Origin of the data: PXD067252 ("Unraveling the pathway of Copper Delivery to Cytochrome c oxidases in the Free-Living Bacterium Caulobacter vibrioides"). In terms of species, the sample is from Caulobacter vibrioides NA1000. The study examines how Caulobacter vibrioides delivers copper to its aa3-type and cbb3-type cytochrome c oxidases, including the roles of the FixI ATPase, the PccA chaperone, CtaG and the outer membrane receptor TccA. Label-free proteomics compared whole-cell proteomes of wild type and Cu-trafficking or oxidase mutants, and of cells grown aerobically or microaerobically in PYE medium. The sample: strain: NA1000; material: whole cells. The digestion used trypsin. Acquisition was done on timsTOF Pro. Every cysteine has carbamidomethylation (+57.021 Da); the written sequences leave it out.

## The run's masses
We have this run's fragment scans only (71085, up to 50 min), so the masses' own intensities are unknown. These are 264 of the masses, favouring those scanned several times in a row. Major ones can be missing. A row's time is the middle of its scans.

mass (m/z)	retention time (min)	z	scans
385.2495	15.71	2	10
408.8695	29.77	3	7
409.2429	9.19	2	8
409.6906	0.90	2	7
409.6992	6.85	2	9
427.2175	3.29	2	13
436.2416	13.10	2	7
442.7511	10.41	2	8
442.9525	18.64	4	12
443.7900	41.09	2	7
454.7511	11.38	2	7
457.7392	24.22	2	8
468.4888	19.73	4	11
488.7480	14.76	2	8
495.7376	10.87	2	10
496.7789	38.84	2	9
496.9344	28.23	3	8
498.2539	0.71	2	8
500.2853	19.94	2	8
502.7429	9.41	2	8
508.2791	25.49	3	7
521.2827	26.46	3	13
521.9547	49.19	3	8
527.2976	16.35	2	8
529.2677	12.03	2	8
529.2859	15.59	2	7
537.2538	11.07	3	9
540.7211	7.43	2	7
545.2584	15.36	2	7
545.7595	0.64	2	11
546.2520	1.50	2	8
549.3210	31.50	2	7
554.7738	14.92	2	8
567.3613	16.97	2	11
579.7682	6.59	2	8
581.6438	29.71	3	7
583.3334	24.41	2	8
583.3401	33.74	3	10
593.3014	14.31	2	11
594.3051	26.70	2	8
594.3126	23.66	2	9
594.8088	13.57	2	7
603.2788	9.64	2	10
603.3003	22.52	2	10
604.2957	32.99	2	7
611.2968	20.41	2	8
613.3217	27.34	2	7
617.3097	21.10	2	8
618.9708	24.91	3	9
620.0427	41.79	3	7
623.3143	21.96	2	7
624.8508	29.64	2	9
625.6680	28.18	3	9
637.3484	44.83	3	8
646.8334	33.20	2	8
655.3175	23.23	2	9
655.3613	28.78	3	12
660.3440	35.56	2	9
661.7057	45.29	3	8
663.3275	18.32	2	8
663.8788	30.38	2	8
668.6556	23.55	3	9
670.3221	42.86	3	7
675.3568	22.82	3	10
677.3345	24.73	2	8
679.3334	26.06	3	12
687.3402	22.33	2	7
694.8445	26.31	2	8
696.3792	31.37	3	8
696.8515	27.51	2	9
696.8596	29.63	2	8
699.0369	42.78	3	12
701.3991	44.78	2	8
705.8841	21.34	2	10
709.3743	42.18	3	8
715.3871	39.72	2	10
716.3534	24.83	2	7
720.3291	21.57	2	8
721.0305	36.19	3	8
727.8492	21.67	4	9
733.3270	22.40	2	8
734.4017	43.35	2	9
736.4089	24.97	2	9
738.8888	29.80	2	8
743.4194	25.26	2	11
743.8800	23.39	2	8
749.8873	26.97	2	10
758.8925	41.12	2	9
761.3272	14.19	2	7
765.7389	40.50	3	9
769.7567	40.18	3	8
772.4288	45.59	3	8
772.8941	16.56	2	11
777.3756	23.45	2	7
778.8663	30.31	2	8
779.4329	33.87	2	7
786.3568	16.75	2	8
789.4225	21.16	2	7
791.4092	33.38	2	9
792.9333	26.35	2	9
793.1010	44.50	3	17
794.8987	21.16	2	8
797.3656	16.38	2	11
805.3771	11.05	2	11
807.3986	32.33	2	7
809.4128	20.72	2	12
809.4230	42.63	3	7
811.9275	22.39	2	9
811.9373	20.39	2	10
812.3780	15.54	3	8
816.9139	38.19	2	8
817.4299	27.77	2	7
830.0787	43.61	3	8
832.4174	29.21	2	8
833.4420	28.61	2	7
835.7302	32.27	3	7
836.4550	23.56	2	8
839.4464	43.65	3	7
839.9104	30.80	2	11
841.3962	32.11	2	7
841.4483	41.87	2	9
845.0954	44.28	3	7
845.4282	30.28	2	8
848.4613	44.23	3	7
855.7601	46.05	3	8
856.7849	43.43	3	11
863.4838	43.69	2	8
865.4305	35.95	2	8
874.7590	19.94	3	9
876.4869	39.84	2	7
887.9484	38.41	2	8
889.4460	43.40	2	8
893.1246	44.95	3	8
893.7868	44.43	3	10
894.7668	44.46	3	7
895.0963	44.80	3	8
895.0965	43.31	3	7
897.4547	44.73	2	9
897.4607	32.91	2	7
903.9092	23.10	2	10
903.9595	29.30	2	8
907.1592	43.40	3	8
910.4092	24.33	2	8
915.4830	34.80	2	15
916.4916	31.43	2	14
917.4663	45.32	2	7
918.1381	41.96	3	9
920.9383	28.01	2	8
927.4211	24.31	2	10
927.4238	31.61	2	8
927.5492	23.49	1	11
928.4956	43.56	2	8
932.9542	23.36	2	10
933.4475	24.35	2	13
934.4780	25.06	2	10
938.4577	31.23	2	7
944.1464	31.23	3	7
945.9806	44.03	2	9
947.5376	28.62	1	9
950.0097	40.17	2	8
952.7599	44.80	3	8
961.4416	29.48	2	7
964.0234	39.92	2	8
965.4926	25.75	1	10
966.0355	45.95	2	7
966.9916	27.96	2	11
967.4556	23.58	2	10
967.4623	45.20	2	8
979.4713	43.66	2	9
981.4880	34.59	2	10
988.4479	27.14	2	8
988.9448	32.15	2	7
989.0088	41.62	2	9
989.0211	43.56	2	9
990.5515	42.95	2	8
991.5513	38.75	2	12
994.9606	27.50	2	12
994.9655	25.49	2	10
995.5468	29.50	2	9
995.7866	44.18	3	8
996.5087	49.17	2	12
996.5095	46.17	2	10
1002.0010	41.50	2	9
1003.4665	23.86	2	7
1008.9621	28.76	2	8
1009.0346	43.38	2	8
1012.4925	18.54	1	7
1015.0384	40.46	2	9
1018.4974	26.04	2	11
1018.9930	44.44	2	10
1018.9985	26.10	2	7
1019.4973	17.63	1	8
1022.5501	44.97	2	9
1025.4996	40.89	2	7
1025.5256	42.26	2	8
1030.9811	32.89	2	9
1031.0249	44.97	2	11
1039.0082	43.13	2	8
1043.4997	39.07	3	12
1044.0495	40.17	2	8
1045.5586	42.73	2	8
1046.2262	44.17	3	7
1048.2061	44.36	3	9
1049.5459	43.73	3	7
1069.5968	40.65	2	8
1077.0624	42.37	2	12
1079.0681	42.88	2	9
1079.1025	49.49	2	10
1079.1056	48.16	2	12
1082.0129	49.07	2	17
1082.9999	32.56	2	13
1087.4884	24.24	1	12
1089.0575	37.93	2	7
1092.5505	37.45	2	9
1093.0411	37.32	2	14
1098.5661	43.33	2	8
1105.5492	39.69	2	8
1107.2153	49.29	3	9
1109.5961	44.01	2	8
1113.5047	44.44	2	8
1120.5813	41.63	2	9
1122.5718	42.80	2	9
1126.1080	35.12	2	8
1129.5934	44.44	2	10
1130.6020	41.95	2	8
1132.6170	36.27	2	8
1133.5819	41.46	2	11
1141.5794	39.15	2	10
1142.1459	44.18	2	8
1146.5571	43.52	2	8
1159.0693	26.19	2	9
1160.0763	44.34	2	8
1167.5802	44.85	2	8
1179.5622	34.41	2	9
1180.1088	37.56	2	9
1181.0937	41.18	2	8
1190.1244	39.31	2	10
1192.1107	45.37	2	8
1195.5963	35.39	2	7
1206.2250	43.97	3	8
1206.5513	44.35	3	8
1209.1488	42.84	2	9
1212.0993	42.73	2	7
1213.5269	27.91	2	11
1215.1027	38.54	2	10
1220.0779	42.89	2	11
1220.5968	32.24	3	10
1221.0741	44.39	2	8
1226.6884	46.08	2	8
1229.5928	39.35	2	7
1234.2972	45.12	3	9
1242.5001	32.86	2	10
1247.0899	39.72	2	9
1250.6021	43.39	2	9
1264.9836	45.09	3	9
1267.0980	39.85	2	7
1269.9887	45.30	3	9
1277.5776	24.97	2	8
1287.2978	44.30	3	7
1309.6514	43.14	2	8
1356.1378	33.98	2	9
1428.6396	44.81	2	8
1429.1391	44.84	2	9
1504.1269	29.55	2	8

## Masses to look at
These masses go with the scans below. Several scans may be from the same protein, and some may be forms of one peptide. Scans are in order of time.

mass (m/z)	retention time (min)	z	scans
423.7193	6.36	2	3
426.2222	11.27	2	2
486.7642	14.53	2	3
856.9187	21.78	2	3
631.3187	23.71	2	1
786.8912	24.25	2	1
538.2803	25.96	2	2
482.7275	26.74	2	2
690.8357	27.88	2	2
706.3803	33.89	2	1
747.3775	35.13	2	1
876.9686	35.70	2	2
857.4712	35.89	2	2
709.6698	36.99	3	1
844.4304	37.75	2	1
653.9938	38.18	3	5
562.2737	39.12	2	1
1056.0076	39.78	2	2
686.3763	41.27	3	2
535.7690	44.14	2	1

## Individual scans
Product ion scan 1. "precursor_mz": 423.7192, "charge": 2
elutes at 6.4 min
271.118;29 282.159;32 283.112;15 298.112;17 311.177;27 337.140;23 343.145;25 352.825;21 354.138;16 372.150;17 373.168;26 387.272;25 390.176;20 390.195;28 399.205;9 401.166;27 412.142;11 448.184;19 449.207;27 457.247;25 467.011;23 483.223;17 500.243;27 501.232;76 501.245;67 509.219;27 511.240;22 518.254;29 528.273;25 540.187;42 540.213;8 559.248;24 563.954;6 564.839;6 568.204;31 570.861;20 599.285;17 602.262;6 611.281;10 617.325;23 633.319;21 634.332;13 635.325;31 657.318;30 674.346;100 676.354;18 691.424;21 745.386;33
Putative peptide: TAGVQNEK, 99%
Explained peaks: 390.195 y3, 518.254 y4, 617.325 y5, 674.346 y6, 745.386 y7, 457.247 b5, 373.168 y3-NH3, 500.243 y4-H2O, 501.232 y4-NH3, 657.318 y6-NH3, 311.177 b4-H2O, 354.138 internal QNE-H2O, 372.150 internal QNE

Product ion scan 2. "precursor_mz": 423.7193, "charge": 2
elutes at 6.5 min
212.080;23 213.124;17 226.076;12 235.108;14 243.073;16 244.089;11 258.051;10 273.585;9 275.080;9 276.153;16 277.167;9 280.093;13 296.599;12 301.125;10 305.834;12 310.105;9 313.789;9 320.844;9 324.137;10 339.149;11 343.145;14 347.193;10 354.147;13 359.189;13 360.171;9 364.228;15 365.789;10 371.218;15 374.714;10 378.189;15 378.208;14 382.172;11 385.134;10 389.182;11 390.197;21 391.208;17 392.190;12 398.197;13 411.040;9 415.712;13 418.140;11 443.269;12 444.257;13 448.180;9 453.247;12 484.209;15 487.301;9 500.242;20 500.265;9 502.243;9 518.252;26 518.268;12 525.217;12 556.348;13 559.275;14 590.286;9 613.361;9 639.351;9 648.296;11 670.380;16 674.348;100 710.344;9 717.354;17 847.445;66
Same precursor as scan 1 and at about the same time. Shared peaks include that scan's y3, y4 and y6.
Putative peptide: TAGVQNEK, 95%
Explained peaks: 276.153 y2, 390.197 y3, 518.252 y4, 674.348 y6, 500.242 y4-H2O

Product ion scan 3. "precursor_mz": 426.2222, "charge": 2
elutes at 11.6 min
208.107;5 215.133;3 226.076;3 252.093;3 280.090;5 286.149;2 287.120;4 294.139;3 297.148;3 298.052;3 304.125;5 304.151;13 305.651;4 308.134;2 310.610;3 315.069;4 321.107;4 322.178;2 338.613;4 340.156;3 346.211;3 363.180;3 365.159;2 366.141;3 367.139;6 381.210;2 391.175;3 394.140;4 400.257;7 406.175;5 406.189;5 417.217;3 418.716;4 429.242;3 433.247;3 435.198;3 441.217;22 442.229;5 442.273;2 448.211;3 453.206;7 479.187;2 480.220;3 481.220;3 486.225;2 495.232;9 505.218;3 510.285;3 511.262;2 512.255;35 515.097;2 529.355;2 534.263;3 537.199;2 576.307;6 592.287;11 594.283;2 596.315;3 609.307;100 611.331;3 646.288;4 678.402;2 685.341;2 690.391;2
Putative peptide: EIPAHER, 70% / none of these, 30%
Explained peaks: 441.217 y3, 512.255 y4, 609.307 y5, 286.149 y2-H2O, 495.232 y4-NH3, 592.287 y5-NH3, 322.178 b3-H2O, 417.217 p-H2O²⁺, 435.198 internal PAHE

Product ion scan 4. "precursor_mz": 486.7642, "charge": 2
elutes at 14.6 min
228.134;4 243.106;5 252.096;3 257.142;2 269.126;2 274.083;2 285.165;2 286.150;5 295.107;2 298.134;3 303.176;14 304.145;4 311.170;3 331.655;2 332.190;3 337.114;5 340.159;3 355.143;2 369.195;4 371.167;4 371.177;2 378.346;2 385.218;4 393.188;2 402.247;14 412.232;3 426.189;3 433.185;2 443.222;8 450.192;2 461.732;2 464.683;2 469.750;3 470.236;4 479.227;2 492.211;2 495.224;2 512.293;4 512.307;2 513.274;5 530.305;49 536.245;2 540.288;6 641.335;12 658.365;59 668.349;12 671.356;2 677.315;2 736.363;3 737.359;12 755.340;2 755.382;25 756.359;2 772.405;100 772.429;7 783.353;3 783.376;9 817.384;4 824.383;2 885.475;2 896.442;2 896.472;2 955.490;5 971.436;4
Putative peptide: SLNQQVQR, 99%
Explained peaks: 303.176 y2, 402.247 y3, 530.305 y4, 658.365 y5, 772.405 y6, 885.475 y7, 443.222 b4, 285.165 y2-H2O, 286.150 y2-NH3, 385.218 y3-NH3, 512.293 y4-H2O, 513.274 y4-NH3, 257.142 y4-NH3²⁺, 641.335 y5-NH3, 755.382 y6-NH3, 298.134 b3-NH3, 228.134 internal LN, 371.167 internal NQQ, 470.236 internal NQQV

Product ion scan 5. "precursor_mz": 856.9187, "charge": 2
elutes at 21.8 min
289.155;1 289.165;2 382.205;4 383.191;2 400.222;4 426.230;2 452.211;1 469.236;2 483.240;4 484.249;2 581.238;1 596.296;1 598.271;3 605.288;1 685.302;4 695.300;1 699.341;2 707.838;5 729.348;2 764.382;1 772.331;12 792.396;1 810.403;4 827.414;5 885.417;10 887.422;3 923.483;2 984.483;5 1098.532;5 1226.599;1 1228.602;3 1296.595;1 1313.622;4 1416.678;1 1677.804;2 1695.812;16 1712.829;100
Putative peptide: ANLTSQNVISSDGHGGR, 99%
Explained peaks: 289.165 y3, 483.240 y5, 598.271 y6, 685.302 y7, 772.331 y8, 885.417 y9, 984.483 y10, 1098.532 y11, 1226.599 y12, 1313.622 y13, 707.838 y14²⁺, 764.382 y15²⁺, 400.222 b4, 729.348 b7, 581.238 y6-NH3, 605.288 y12-NH3²⁺, 1296.595 y13-NH3, 382.205 b4-H2O, 383.191 b4-NH3, 469.236 b5-H2O, 810.403 b8-H2O, 923.483 b9-H2O, 1712.829 p

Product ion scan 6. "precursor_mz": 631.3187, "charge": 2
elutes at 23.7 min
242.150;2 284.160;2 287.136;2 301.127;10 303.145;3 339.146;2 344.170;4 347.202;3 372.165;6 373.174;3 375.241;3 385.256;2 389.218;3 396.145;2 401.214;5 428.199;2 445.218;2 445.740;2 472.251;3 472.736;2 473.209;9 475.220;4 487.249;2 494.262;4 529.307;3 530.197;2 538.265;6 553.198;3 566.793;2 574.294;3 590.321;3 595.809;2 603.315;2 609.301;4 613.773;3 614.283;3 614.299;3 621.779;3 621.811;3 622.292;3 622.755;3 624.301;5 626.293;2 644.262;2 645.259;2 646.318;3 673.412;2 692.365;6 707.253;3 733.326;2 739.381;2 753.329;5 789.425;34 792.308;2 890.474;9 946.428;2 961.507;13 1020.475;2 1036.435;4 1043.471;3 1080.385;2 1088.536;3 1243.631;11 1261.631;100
Putative peptide: GGWATPYKPER, 99%
Explained peaks: 401.214 y3, 529.307 y4, 692.365 y5, 789.425 y6, 890.474 y7, 445.740 y7²⁺, 961.507 y8, 574.294 y9²⁺, 301.127 b3, 372.165 b4, 473.209 b5, 733.326 b7, 287.136 y2-NH3, 472.251 y8-H2O²⁺, 472.736 y8-NH3²⁺, 344.170 a4, 445.218 a5, 1261.631 p, 389.218 internal PYK

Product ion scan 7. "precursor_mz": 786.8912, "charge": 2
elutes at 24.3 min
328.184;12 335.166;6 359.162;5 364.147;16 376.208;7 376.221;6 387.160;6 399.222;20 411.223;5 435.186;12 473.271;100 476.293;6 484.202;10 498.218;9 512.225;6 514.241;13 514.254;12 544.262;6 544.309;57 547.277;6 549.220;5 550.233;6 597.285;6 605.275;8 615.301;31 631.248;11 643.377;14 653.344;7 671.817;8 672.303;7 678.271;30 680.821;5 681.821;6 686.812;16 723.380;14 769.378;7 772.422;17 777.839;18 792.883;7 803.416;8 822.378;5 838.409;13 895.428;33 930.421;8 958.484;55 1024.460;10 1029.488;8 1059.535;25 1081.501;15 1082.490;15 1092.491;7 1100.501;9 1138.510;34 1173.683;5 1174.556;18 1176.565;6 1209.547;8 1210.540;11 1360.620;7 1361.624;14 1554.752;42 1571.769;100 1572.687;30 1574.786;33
Putative peptide: LVDADTGEEVAPAGTK, 99%
Explained peaks: 376.221 y4, 473.271 y5, 544.309 y6, 643.377 y7, 772.422 y8, 958.484 y10, 1059.535 y11, 1174.556 y12, 1360.620 y14, 680.821 y14²⁺, 328.184 b3, 399.222 b4, 514.254 b5, 615.301 b6, 930.421 b9, 1029.488 b10, 1100.501 b11, 671.817 y14-H2O²⁺, 672.303 y14-NH3²⁺, 597.285 b6-H2O, 1082.490 b11-H2O

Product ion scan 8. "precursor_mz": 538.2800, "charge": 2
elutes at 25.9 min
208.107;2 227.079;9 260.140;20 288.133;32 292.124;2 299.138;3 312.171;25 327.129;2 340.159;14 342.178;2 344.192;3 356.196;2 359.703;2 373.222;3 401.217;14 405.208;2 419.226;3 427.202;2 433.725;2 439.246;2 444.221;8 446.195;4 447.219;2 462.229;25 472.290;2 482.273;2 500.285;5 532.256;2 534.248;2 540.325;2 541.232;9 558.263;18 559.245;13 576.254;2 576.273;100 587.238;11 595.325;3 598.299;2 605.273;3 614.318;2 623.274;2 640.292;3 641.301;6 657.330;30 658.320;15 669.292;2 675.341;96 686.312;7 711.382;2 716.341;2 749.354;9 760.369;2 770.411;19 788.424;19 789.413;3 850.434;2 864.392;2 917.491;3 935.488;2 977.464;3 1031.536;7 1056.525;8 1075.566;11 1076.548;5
Putative peptide: GT[-18.0106]FIVNGTER, 85% / none of these, 15%
Explained peaks: 405.208 y3, 462.229 y4, 576.273 y5, 675.341 y6, 788.424 y7, 935.488 y8, 288.133 b3, 401.217 b4, 500.285 b5, 444.221 y4-H2O, 558.263 y5-H2O, 559.245 y5-NH3, 657.330 y6-H2O, 658.320 y6-NH3, 770.411 y7-H2O, 482.273 b5-H2O, 260.140 a3, 373.222 a4, 472.290 a5

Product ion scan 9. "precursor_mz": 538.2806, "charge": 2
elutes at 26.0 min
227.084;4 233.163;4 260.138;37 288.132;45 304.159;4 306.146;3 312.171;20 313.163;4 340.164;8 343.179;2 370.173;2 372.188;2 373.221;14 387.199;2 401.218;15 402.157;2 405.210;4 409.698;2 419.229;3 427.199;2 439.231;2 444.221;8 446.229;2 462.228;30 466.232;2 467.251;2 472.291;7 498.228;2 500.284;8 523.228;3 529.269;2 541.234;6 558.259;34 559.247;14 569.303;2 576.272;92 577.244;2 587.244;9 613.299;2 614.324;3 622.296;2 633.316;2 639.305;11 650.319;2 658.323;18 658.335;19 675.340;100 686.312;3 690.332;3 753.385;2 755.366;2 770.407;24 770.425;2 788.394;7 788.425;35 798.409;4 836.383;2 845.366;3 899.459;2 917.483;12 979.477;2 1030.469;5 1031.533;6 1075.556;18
Same neutral mass and time as scan 8, whose b3, b4, b5, y3, y4, y5, y6 and y7 recur. So this is probably the same peptide, though this scan can't settle it alone.
Putative peptide: not identified

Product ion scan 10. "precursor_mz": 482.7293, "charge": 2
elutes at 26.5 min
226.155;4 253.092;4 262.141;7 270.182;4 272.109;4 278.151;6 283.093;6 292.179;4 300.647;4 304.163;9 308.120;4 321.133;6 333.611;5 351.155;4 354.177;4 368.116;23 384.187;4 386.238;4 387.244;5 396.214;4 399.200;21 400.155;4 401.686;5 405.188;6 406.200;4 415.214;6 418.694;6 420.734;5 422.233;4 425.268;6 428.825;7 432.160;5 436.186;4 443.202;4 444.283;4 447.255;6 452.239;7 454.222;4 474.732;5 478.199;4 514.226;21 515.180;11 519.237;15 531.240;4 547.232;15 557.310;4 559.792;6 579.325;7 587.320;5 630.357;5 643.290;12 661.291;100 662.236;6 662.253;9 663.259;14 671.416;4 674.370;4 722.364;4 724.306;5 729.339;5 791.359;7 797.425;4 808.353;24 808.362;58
Putative peptide: GVFFDHDK, 99%
Explained peaks: 262.141 y2, 399.200 y3, 514.226 y4, 661.291 y5, 808.362 y6, 454.222 y7²⁺, 304.163 b3, 643.290 y5-H2O, 547.232 internal FFDH

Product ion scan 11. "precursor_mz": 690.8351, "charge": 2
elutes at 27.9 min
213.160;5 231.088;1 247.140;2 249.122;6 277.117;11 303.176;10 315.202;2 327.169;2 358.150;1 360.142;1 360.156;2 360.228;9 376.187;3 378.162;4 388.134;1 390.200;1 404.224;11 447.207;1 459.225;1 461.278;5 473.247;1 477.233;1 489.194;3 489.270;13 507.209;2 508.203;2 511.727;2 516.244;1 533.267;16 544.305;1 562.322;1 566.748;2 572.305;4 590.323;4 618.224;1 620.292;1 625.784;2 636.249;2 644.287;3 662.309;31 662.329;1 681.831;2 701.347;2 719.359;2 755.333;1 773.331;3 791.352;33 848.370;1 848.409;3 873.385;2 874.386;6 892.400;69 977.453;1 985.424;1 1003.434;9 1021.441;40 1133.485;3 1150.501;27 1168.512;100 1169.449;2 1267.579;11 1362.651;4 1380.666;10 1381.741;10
Putative peptide: IVFETEEETGAR, 99%
Explained peaks: 303.176 y3, 404.224 y4, 533.267 y5, 662.309 y6, 791.352 y7, 892.400 y8, 1021.441 y9, 1168.512 y10, 1267.579 y11, 213.160 b2, 360.228 b3, 489.270 b4, 590.323 b5, 719.359 b6, 848.409 b7, 977.453 b8, 516.244 y5-NH3, 874.386 y8-H2O, 1003.434 y9-H2O, 1150.501 y10-H2O, 625.784 y11-NH3²⁺, 572.305 b5-H2O, 701.347 b6-H2O, 461.278 a4, 562.322 a5, 681.831 p-H2O²⁺, 1380.666 p, 249.122 internal FE-CO, 277.117 internal FE, 360.142 internal ETE, 360.156 internal FET-H2O, 376.187 internal VFE, 378.162 internal FET, 388.134 internal EEE, 477.233 internal VFET, 507.209 internal FETE

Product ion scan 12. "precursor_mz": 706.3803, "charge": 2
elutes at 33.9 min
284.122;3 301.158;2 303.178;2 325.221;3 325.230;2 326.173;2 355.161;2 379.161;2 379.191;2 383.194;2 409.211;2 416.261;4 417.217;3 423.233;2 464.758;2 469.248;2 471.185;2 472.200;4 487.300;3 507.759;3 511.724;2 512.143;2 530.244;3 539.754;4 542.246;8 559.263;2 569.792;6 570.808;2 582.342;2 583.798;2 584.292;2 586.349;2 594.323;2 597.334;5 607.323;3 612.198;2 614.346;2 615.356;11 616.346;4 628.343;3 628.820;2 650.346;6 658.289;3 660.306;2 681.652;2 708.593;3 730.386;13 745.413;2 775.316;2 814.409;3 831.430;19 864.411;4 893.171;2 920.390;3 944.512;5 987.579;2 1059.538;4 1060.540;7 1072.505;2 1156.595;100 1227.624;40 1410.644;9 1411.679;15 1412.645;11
Putative peptide: LAAPDLTDQALQR, 99%
Explained peaks: 303.178 y2, 416.261 y3, 487.300 y4, 615.356 y5, 730.386 y6, 831.430 y7, 944.512 y8, 1059.538 y9, 1156.595 y10, 1227.624 y11, 814.409 y7-NH3, 569.792 y10-H2O²⁺, 284.122 internal APD, 326.173 internal PDL, 355.161 internal AAPD, 542.246 internal PDLTD

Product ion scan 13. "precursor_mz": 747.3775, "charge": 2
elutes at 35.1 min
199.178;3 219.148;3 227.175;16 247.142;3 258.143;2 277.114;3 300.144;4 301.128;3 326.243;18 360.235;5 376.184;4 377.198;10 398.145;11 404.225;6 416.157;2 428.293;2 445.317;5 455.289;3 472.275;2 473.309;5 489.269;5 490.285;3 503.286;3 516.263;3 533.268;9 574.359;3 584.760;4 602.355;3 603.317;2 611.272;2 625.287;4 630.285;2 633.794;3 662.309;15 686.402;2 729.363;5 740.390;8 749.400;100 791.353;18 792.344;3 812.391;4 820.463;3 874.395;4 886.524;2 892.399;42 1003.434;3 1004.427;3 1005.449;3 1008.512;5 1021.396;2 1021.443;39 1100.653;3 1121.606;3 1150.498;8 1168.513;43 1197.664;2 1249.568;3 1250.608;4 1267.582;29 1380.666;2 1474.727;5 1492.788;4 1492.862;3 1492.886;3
Against scan 11, the neutral mass is about 113.08 Da heavier. Shared peaks include scan 11's y4, y5, y6, y7, y8, y9, y10 and y11. Shifted by that mass: scan 11's b2 to 326.243 (b3 here), b3 to 473.309 (b4 here), b4 to 602.355 (b5 here).
Putative peptide: LIVFETEEETGAR, 99%
Explained peaks: 404.225 y4, 533.268 y5, 662.309 y6, 791.353 y7, 892.399 y8, 1021.443 y9, 1168.513 y10, 584.760 y10²⁺, 1267.582 y11, 1380.666 y12, 227.175 b2, 326.243 b3, 473.309 b4, 602.355 b5, 874.395 y8-H2O, 1003.434 y9-H2O, 1150.498 y10-H2O, 1249.568 y11-H2O, 625.287 y11-H2O²⁺, 199.178 a2, 445.317 a4, 574.359 a5, 219.148 internal VF-CO, 247.142 internal VF, 376.184 internal VFE, 489.269 internal IVFE

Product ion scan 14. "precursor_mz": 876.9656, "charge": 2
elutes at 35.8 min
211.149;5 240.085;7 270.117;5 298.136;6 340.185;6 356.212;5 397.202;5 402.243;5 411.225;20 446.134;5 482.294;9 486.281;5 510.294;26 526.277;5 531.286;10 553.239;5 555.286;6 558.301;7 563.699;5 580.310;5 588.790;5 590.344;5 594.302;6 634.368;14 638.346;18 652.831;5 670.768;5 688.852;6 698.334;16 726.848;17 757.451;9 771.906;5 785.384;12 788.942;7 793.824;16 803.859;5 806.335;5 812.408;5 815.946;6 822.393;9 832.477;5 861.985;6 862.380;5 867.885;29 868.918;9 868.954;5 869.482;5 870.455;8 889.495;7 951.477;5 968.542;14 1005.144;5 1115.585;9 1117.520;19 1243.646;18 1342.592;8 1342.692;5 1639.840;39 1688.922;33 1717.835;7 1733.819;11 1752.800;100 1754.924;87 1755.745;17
Putative peptide: IPEAVQM[+15.9949]PNLIEVQR, 99%
Explained peaks: 402.243 y3, 531.286 y4, 757.451 y6, 968.542 y8, 1115.585 y9, 558.301 y9²⁺, 1243.646 y10, 1342.692 y11, 771.906 y13²⁺, 1639.840 y14, 340.185 b3, 411.225 b4, 510.294 b5, 638.346 b6, 785.384 b7, 482.294 a5

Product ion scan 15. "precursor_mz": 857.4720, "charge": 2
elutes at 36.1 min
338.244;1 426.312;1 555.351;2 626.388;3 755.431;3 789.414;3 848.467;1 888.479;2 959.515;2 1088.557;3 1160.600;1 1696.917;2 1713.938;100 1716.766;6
Putative peptide: KLLAEAEAVEAETALR, 90%
Explained peaks: 789.414 y7, 888.479 y8, 959.515 y9, 1088.557 y10, 426.312 b4, 555.351 b5, 626.388 b6, 755.431 b7, 338.244 b3-NH3, 848.467 p-H2O²⁺, 1713.938 p

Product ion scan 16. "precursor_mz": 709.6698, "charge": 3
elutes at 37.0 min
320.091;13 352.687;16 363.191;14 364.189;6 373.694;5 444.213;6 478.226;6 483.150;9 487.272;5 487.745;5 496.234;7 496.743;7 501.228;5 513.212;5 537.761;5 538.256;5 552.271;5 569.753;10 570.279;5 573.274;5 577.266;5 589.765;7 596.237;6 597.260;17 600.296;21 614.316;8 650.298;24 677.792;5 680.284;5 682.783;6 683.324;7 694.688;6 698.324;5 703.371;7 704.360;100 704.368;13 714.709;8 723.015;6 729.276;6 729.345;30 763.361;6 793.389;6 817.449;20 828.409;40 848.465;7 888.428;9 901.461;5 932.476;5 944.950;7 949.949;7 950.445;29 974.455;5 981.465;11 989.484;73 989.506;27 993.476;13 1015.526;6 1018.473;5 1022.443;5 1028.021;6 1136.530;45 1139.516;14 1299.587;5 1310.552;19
Putative peptide: DIKEQDVYM[+15.9949]GDIPLMTDK, 99%
Explained peaks: 363.191 y3, 704.368 y6, 352.687 y6²⁺, 817.449 y7, 932.476 y8, 989.506 y9, 1136.530 y10, 1299.587 y11, 650.298 y11²⁺, 949.949 y16²⁺, 614.316 b5, 729.345 b6, 828.409 b7, 496.234 b8²⁺, 569.753 b9²⁺, 1310.552 b11, 974.455 b8-NH3, 589.765 b10-NH3²⁺, 320.091 internal M[+15.9949]GD, 501.228 internal KEQD

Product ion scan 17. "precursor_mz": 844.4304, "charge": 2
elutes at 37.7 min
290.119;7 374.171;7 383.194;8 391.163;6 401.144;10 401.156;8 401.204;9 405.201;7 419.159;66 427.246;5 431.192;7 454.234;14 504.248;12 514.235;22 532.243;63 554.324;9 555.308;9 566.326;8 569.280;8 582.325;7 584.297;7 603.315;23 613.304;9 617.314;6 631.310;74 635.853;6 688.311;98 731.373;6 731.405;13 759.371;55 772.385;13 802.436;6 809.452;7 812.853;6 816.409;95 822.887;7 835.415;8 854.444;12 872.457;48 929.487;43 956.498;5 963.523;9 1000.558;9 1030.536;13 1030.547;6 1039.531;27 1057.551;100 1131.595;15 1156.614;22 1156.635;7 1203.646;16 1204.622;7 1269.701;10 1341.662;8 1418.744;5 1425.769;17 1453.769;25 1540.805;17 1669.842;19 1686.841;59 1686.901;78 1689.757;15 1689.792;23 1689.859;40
Putative peptide: TGMELVQIKPGEGISE, 99%
Explained peaks: 405.201 y4, 688.311 y7, 816.409 y8, 929.487 y9, 1057.551 y10, 1156.614 y11, 1269.701 y12, 290.119 b3, 419.159 b4, 532.243 b5, 631.310 b6, 759.371 b7, 872.457 b8, 1000.558 b9, 1453.769 b14, 1540.805 b15, 1039.531 y10-H2O, 401.144 b4-H2O, 514.235 b5-H2O, 613.304 b6-H2O, 854.444 b8-H2O, 391.163 a4, 504.248 a5, 603.315 a6, 731.373 a7, 1425.769 a14, 835.415 p-H2O²⁺, 374.171 internal MEL, 431.192 internal GMEL
Probable second peptide in the scan: LGVSQATDLALTEAAAR (2+), giving 731.405 y7, 772.385 b8, 802.436 y8, 956.498 b10, 1030.547 y10, 1131.595 y11

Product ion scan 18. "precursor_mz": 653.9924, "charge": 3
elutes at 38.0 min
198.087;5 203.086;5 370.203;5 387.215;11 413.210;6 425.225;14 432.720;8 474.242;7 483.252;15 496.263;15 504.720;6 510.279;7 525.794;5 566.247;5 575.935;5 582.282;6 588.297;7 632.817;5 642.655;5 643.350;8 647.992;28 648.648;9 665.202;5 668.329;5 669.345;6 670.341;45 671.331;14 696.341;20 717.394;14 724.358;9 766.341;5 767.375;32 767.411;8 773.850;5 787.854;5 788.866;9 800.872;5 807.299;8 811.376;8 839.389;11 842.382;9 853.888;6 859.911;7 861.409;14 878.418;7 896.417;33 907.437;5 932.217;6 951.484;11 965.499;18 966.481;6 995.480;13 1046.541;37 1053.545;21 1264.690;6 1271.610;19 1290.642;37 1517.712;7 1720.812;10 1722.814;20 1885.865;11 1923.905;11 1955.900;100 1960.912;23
Putative peptide: VMRPGEPPTVEAAEAMFK, 99%
Explained peaks: 425.225 y3, 496.263 y4, 696.341 y6, 896.417 y8, 995.480 y9, 1290.642 y12, 387.215 b3, 670.341 b6, 767.375 b7, 432.720 b8²⁺, 965.499 b9, 483.252 b9²⁺, 632.817 b12²⁺, 668.329 b13²⁺, 907.437 b17²⁺, 878.418 y8-H2O, 474.242 b9-H2O²⁺, 1046.541 b10-H2O, 588.297 b11-H2O²⁺, 724.358 b14-NH3²⁺, 1517.712 b15-H2O, 647.992 p-H2O³⁺, 203.086 internal AM

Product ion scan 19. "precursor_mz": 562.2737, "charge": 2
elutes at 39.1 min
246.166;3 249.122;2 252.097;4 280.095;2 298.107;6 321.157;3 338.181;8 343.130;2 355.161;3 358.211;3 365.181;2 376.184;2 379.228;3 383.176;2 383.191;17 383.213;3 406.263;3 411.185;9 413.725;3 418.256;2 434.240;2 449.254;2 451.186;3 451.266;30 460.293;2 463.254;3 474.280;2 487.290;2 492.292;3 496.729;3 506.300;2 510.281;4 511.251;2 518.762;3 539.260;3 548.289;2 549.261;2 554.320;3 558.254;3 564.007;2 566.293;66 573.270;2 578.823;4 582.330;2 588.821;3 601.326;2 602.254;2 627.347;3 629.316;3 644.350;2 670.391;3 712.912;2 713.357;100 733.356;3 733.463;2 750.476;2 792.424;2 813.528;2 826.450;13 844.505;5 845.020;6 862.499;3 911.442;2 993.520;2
Putative peptide: [-18.0106]-EDALFDIYR, 75% / none of these, 25%
Explained peaks: 338.181 y2, 451.266 y3, 566.293 y4, 713.357 y5, 826.450 y6, 413.725 y6²⁺, 298.107 b3, 411.185 b4, 558.254 b5, 321.157 y2-NH3, 434.240 y3-NH3, 548.289 y4-H2O, 549.261 y4-NH3, 280.095 b3-H2O, 383.191 a4, 376.184 internal LFD

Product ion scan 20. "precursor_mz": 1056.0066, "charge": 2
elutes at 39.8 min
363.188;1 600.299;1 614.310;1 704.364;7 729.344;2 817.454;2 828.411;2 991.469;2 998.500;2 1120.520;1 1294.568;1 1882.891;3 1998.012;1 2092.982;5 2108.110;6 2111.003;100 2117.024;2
Compared with scan 16, this peptide measures about 15.99 Da lighter. The peaks in common include that scan's b5, b6, b7, y3, y6 and y7. Moved by the same mass: scan 16's b11 to 1294.568, y10 to 1120.520.
Putative peptide: DIKEQDVYMGDIPLMTDK, 99%
Explained peaks: 363.188 y3, 704.364 y6, 817.454 y7, 1120.520 y10, 1882.891 y16, 998.500 y17²⁺, 614.310 b5, 729.344 b6, 828.411 b7, 991.469 b8, 1294.568 b11, 2111.003 p

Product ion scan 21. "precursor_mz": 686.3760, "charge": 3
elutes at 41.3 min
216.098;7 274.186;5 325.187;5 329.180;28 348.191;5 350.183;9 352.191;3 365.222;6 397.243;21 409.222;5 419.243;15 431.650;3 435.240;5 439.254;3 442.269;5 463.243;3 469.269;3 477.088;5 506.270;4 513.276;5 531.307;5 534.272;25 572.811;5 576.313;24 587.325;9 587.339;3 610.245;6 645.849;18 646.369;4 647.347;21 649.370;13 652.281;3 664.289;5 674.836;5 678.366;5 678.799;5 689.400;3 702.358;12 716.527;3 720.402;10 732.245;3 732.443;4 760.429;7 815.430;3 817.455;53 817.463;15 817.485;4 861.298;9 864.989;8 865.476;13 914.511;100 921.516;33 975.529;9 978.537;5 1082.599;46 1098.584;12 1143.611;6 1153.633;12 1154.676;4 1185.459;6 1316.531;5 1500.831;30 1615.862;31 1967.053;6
Putative peptide: TNLIDPIHAPAPPAVFEVR, 99%
Explained peaks: 274.186 y2, 649.370 y5, 325.187 y5²⁺, 720.402 y6, 817.455 y7, 914.511 y8, 1082.599 y10, 1153.633 y11, 645.849 y12²⁺, 1500.831 y14, 1615.862 y15, 921.516 y17²⁺, 978.537 y18²⁺, 216.098 b2, 329.180 b3, 442.269 b4, 975.529 b9, 1143.611 b11, 352.191 y6-NH3²⁺, 419.243 internal PIHA, 439.254 internal LIDP

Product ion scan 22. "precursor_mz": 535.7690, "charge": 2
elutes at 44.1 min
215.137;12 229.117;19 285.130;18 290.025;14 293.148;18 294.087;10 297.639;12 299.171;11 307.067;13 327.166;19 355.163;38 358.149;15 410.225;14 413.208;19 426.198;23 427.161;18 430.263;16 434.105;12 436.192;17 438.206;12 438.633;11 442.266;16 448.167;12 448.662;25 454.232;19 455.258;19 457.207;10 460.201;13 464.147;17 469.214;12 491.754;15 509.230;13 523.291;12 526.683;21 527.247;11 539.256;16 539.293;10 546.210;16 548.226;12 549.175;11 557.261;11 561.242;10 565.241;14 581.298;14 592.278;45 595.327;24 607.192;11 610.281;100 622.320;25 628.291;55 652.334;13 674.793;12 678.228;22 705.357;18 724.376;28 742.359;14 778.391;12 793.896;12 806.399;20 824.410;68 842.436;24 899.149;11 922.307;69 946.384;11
Putative peptide: no peptide assigned

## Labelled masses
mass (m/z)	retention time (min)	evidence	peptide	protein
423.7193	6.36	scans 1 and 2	TAGVQNEK	ORF6N domain protein (A0A0H3CDC7)
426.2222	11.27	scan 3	EIPAHER (uncertain)	Type IV secretory pathway, VirB11 ATPase (A0A0H3C9Y5), if the peptide is right
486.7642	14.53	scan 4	SLNQQVQR	ORF6N domain protein (A0A0H3CDC7)
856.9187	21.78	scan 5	ANLTSQNVISSDGHGGR	ORF6N domain protein (A0A0H3CDC7)
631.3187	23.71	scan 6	GGWATPYKPER	rpoB
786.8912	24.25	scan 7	LVDADTGEEVAPAGTK	rpoB
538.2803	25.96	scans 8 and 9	GT[-18.0106]FIVNGTER	rpoB
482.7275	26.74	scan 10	GVFFDHDK	rpoB
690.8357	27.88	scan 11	IVFETEEETGAR	rpoB
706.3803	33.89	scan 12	LAAPDLTDQALQR	Type IV secretory pathway, VirB11 ATPase (A0A0H3C9Y5)
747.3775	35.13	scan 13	LIVFETEEETGAR	rpoB
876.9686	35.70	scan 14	IPEAVQM[+15.9949]PNLIEVQR	rpoB
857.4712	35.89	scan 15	KLLAEAEAVEAETALR	ORF6N domain protein (A0A0H3CDC7)
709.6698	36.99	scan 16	DIKEQDVYM[+15.9949]GDIPLMTDK	rpoB
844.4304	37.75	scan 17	TGMELVQIKPGEGISE	nuoJ
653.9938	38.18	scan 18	VMRPGEPPTVEAAEAMFK	rpoB
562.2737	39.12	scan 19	[-18.0106]-EDALFDIYR (uncertain)	rpoB, if the peptide is right
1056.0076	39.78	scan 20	DIKEQDVYMGDIPLMTDK	rpoB
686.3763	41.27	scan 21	TNLIDPIHAPAPPAVFEVR	ORF6N domain protein (A0A0H3CDC7)
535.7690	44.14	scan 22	unassigned	-

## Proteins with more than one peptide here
- Scans 1, 2, 4, 5, 15 and 21: 5 peptides of ORF6N domain protein (CCNA_03466, A0A0H3CDC7). These scans cover residues 2-20, 40-47, 65-81, 194-201 and 208-223 of its 267 residues.
- Scans 6, 7, 8, 10, 11, 13, 14, 16, 18 and 20: 9 peptides of DNA-directed RNA polymerase subunit beta (rpoB, B8GZW7). These scans cover residues 18-32, 106-118, 122-149, 160-167, 241-251, 261-276 and 377-394 of its 1356 residues. Scan 19 may belong here too.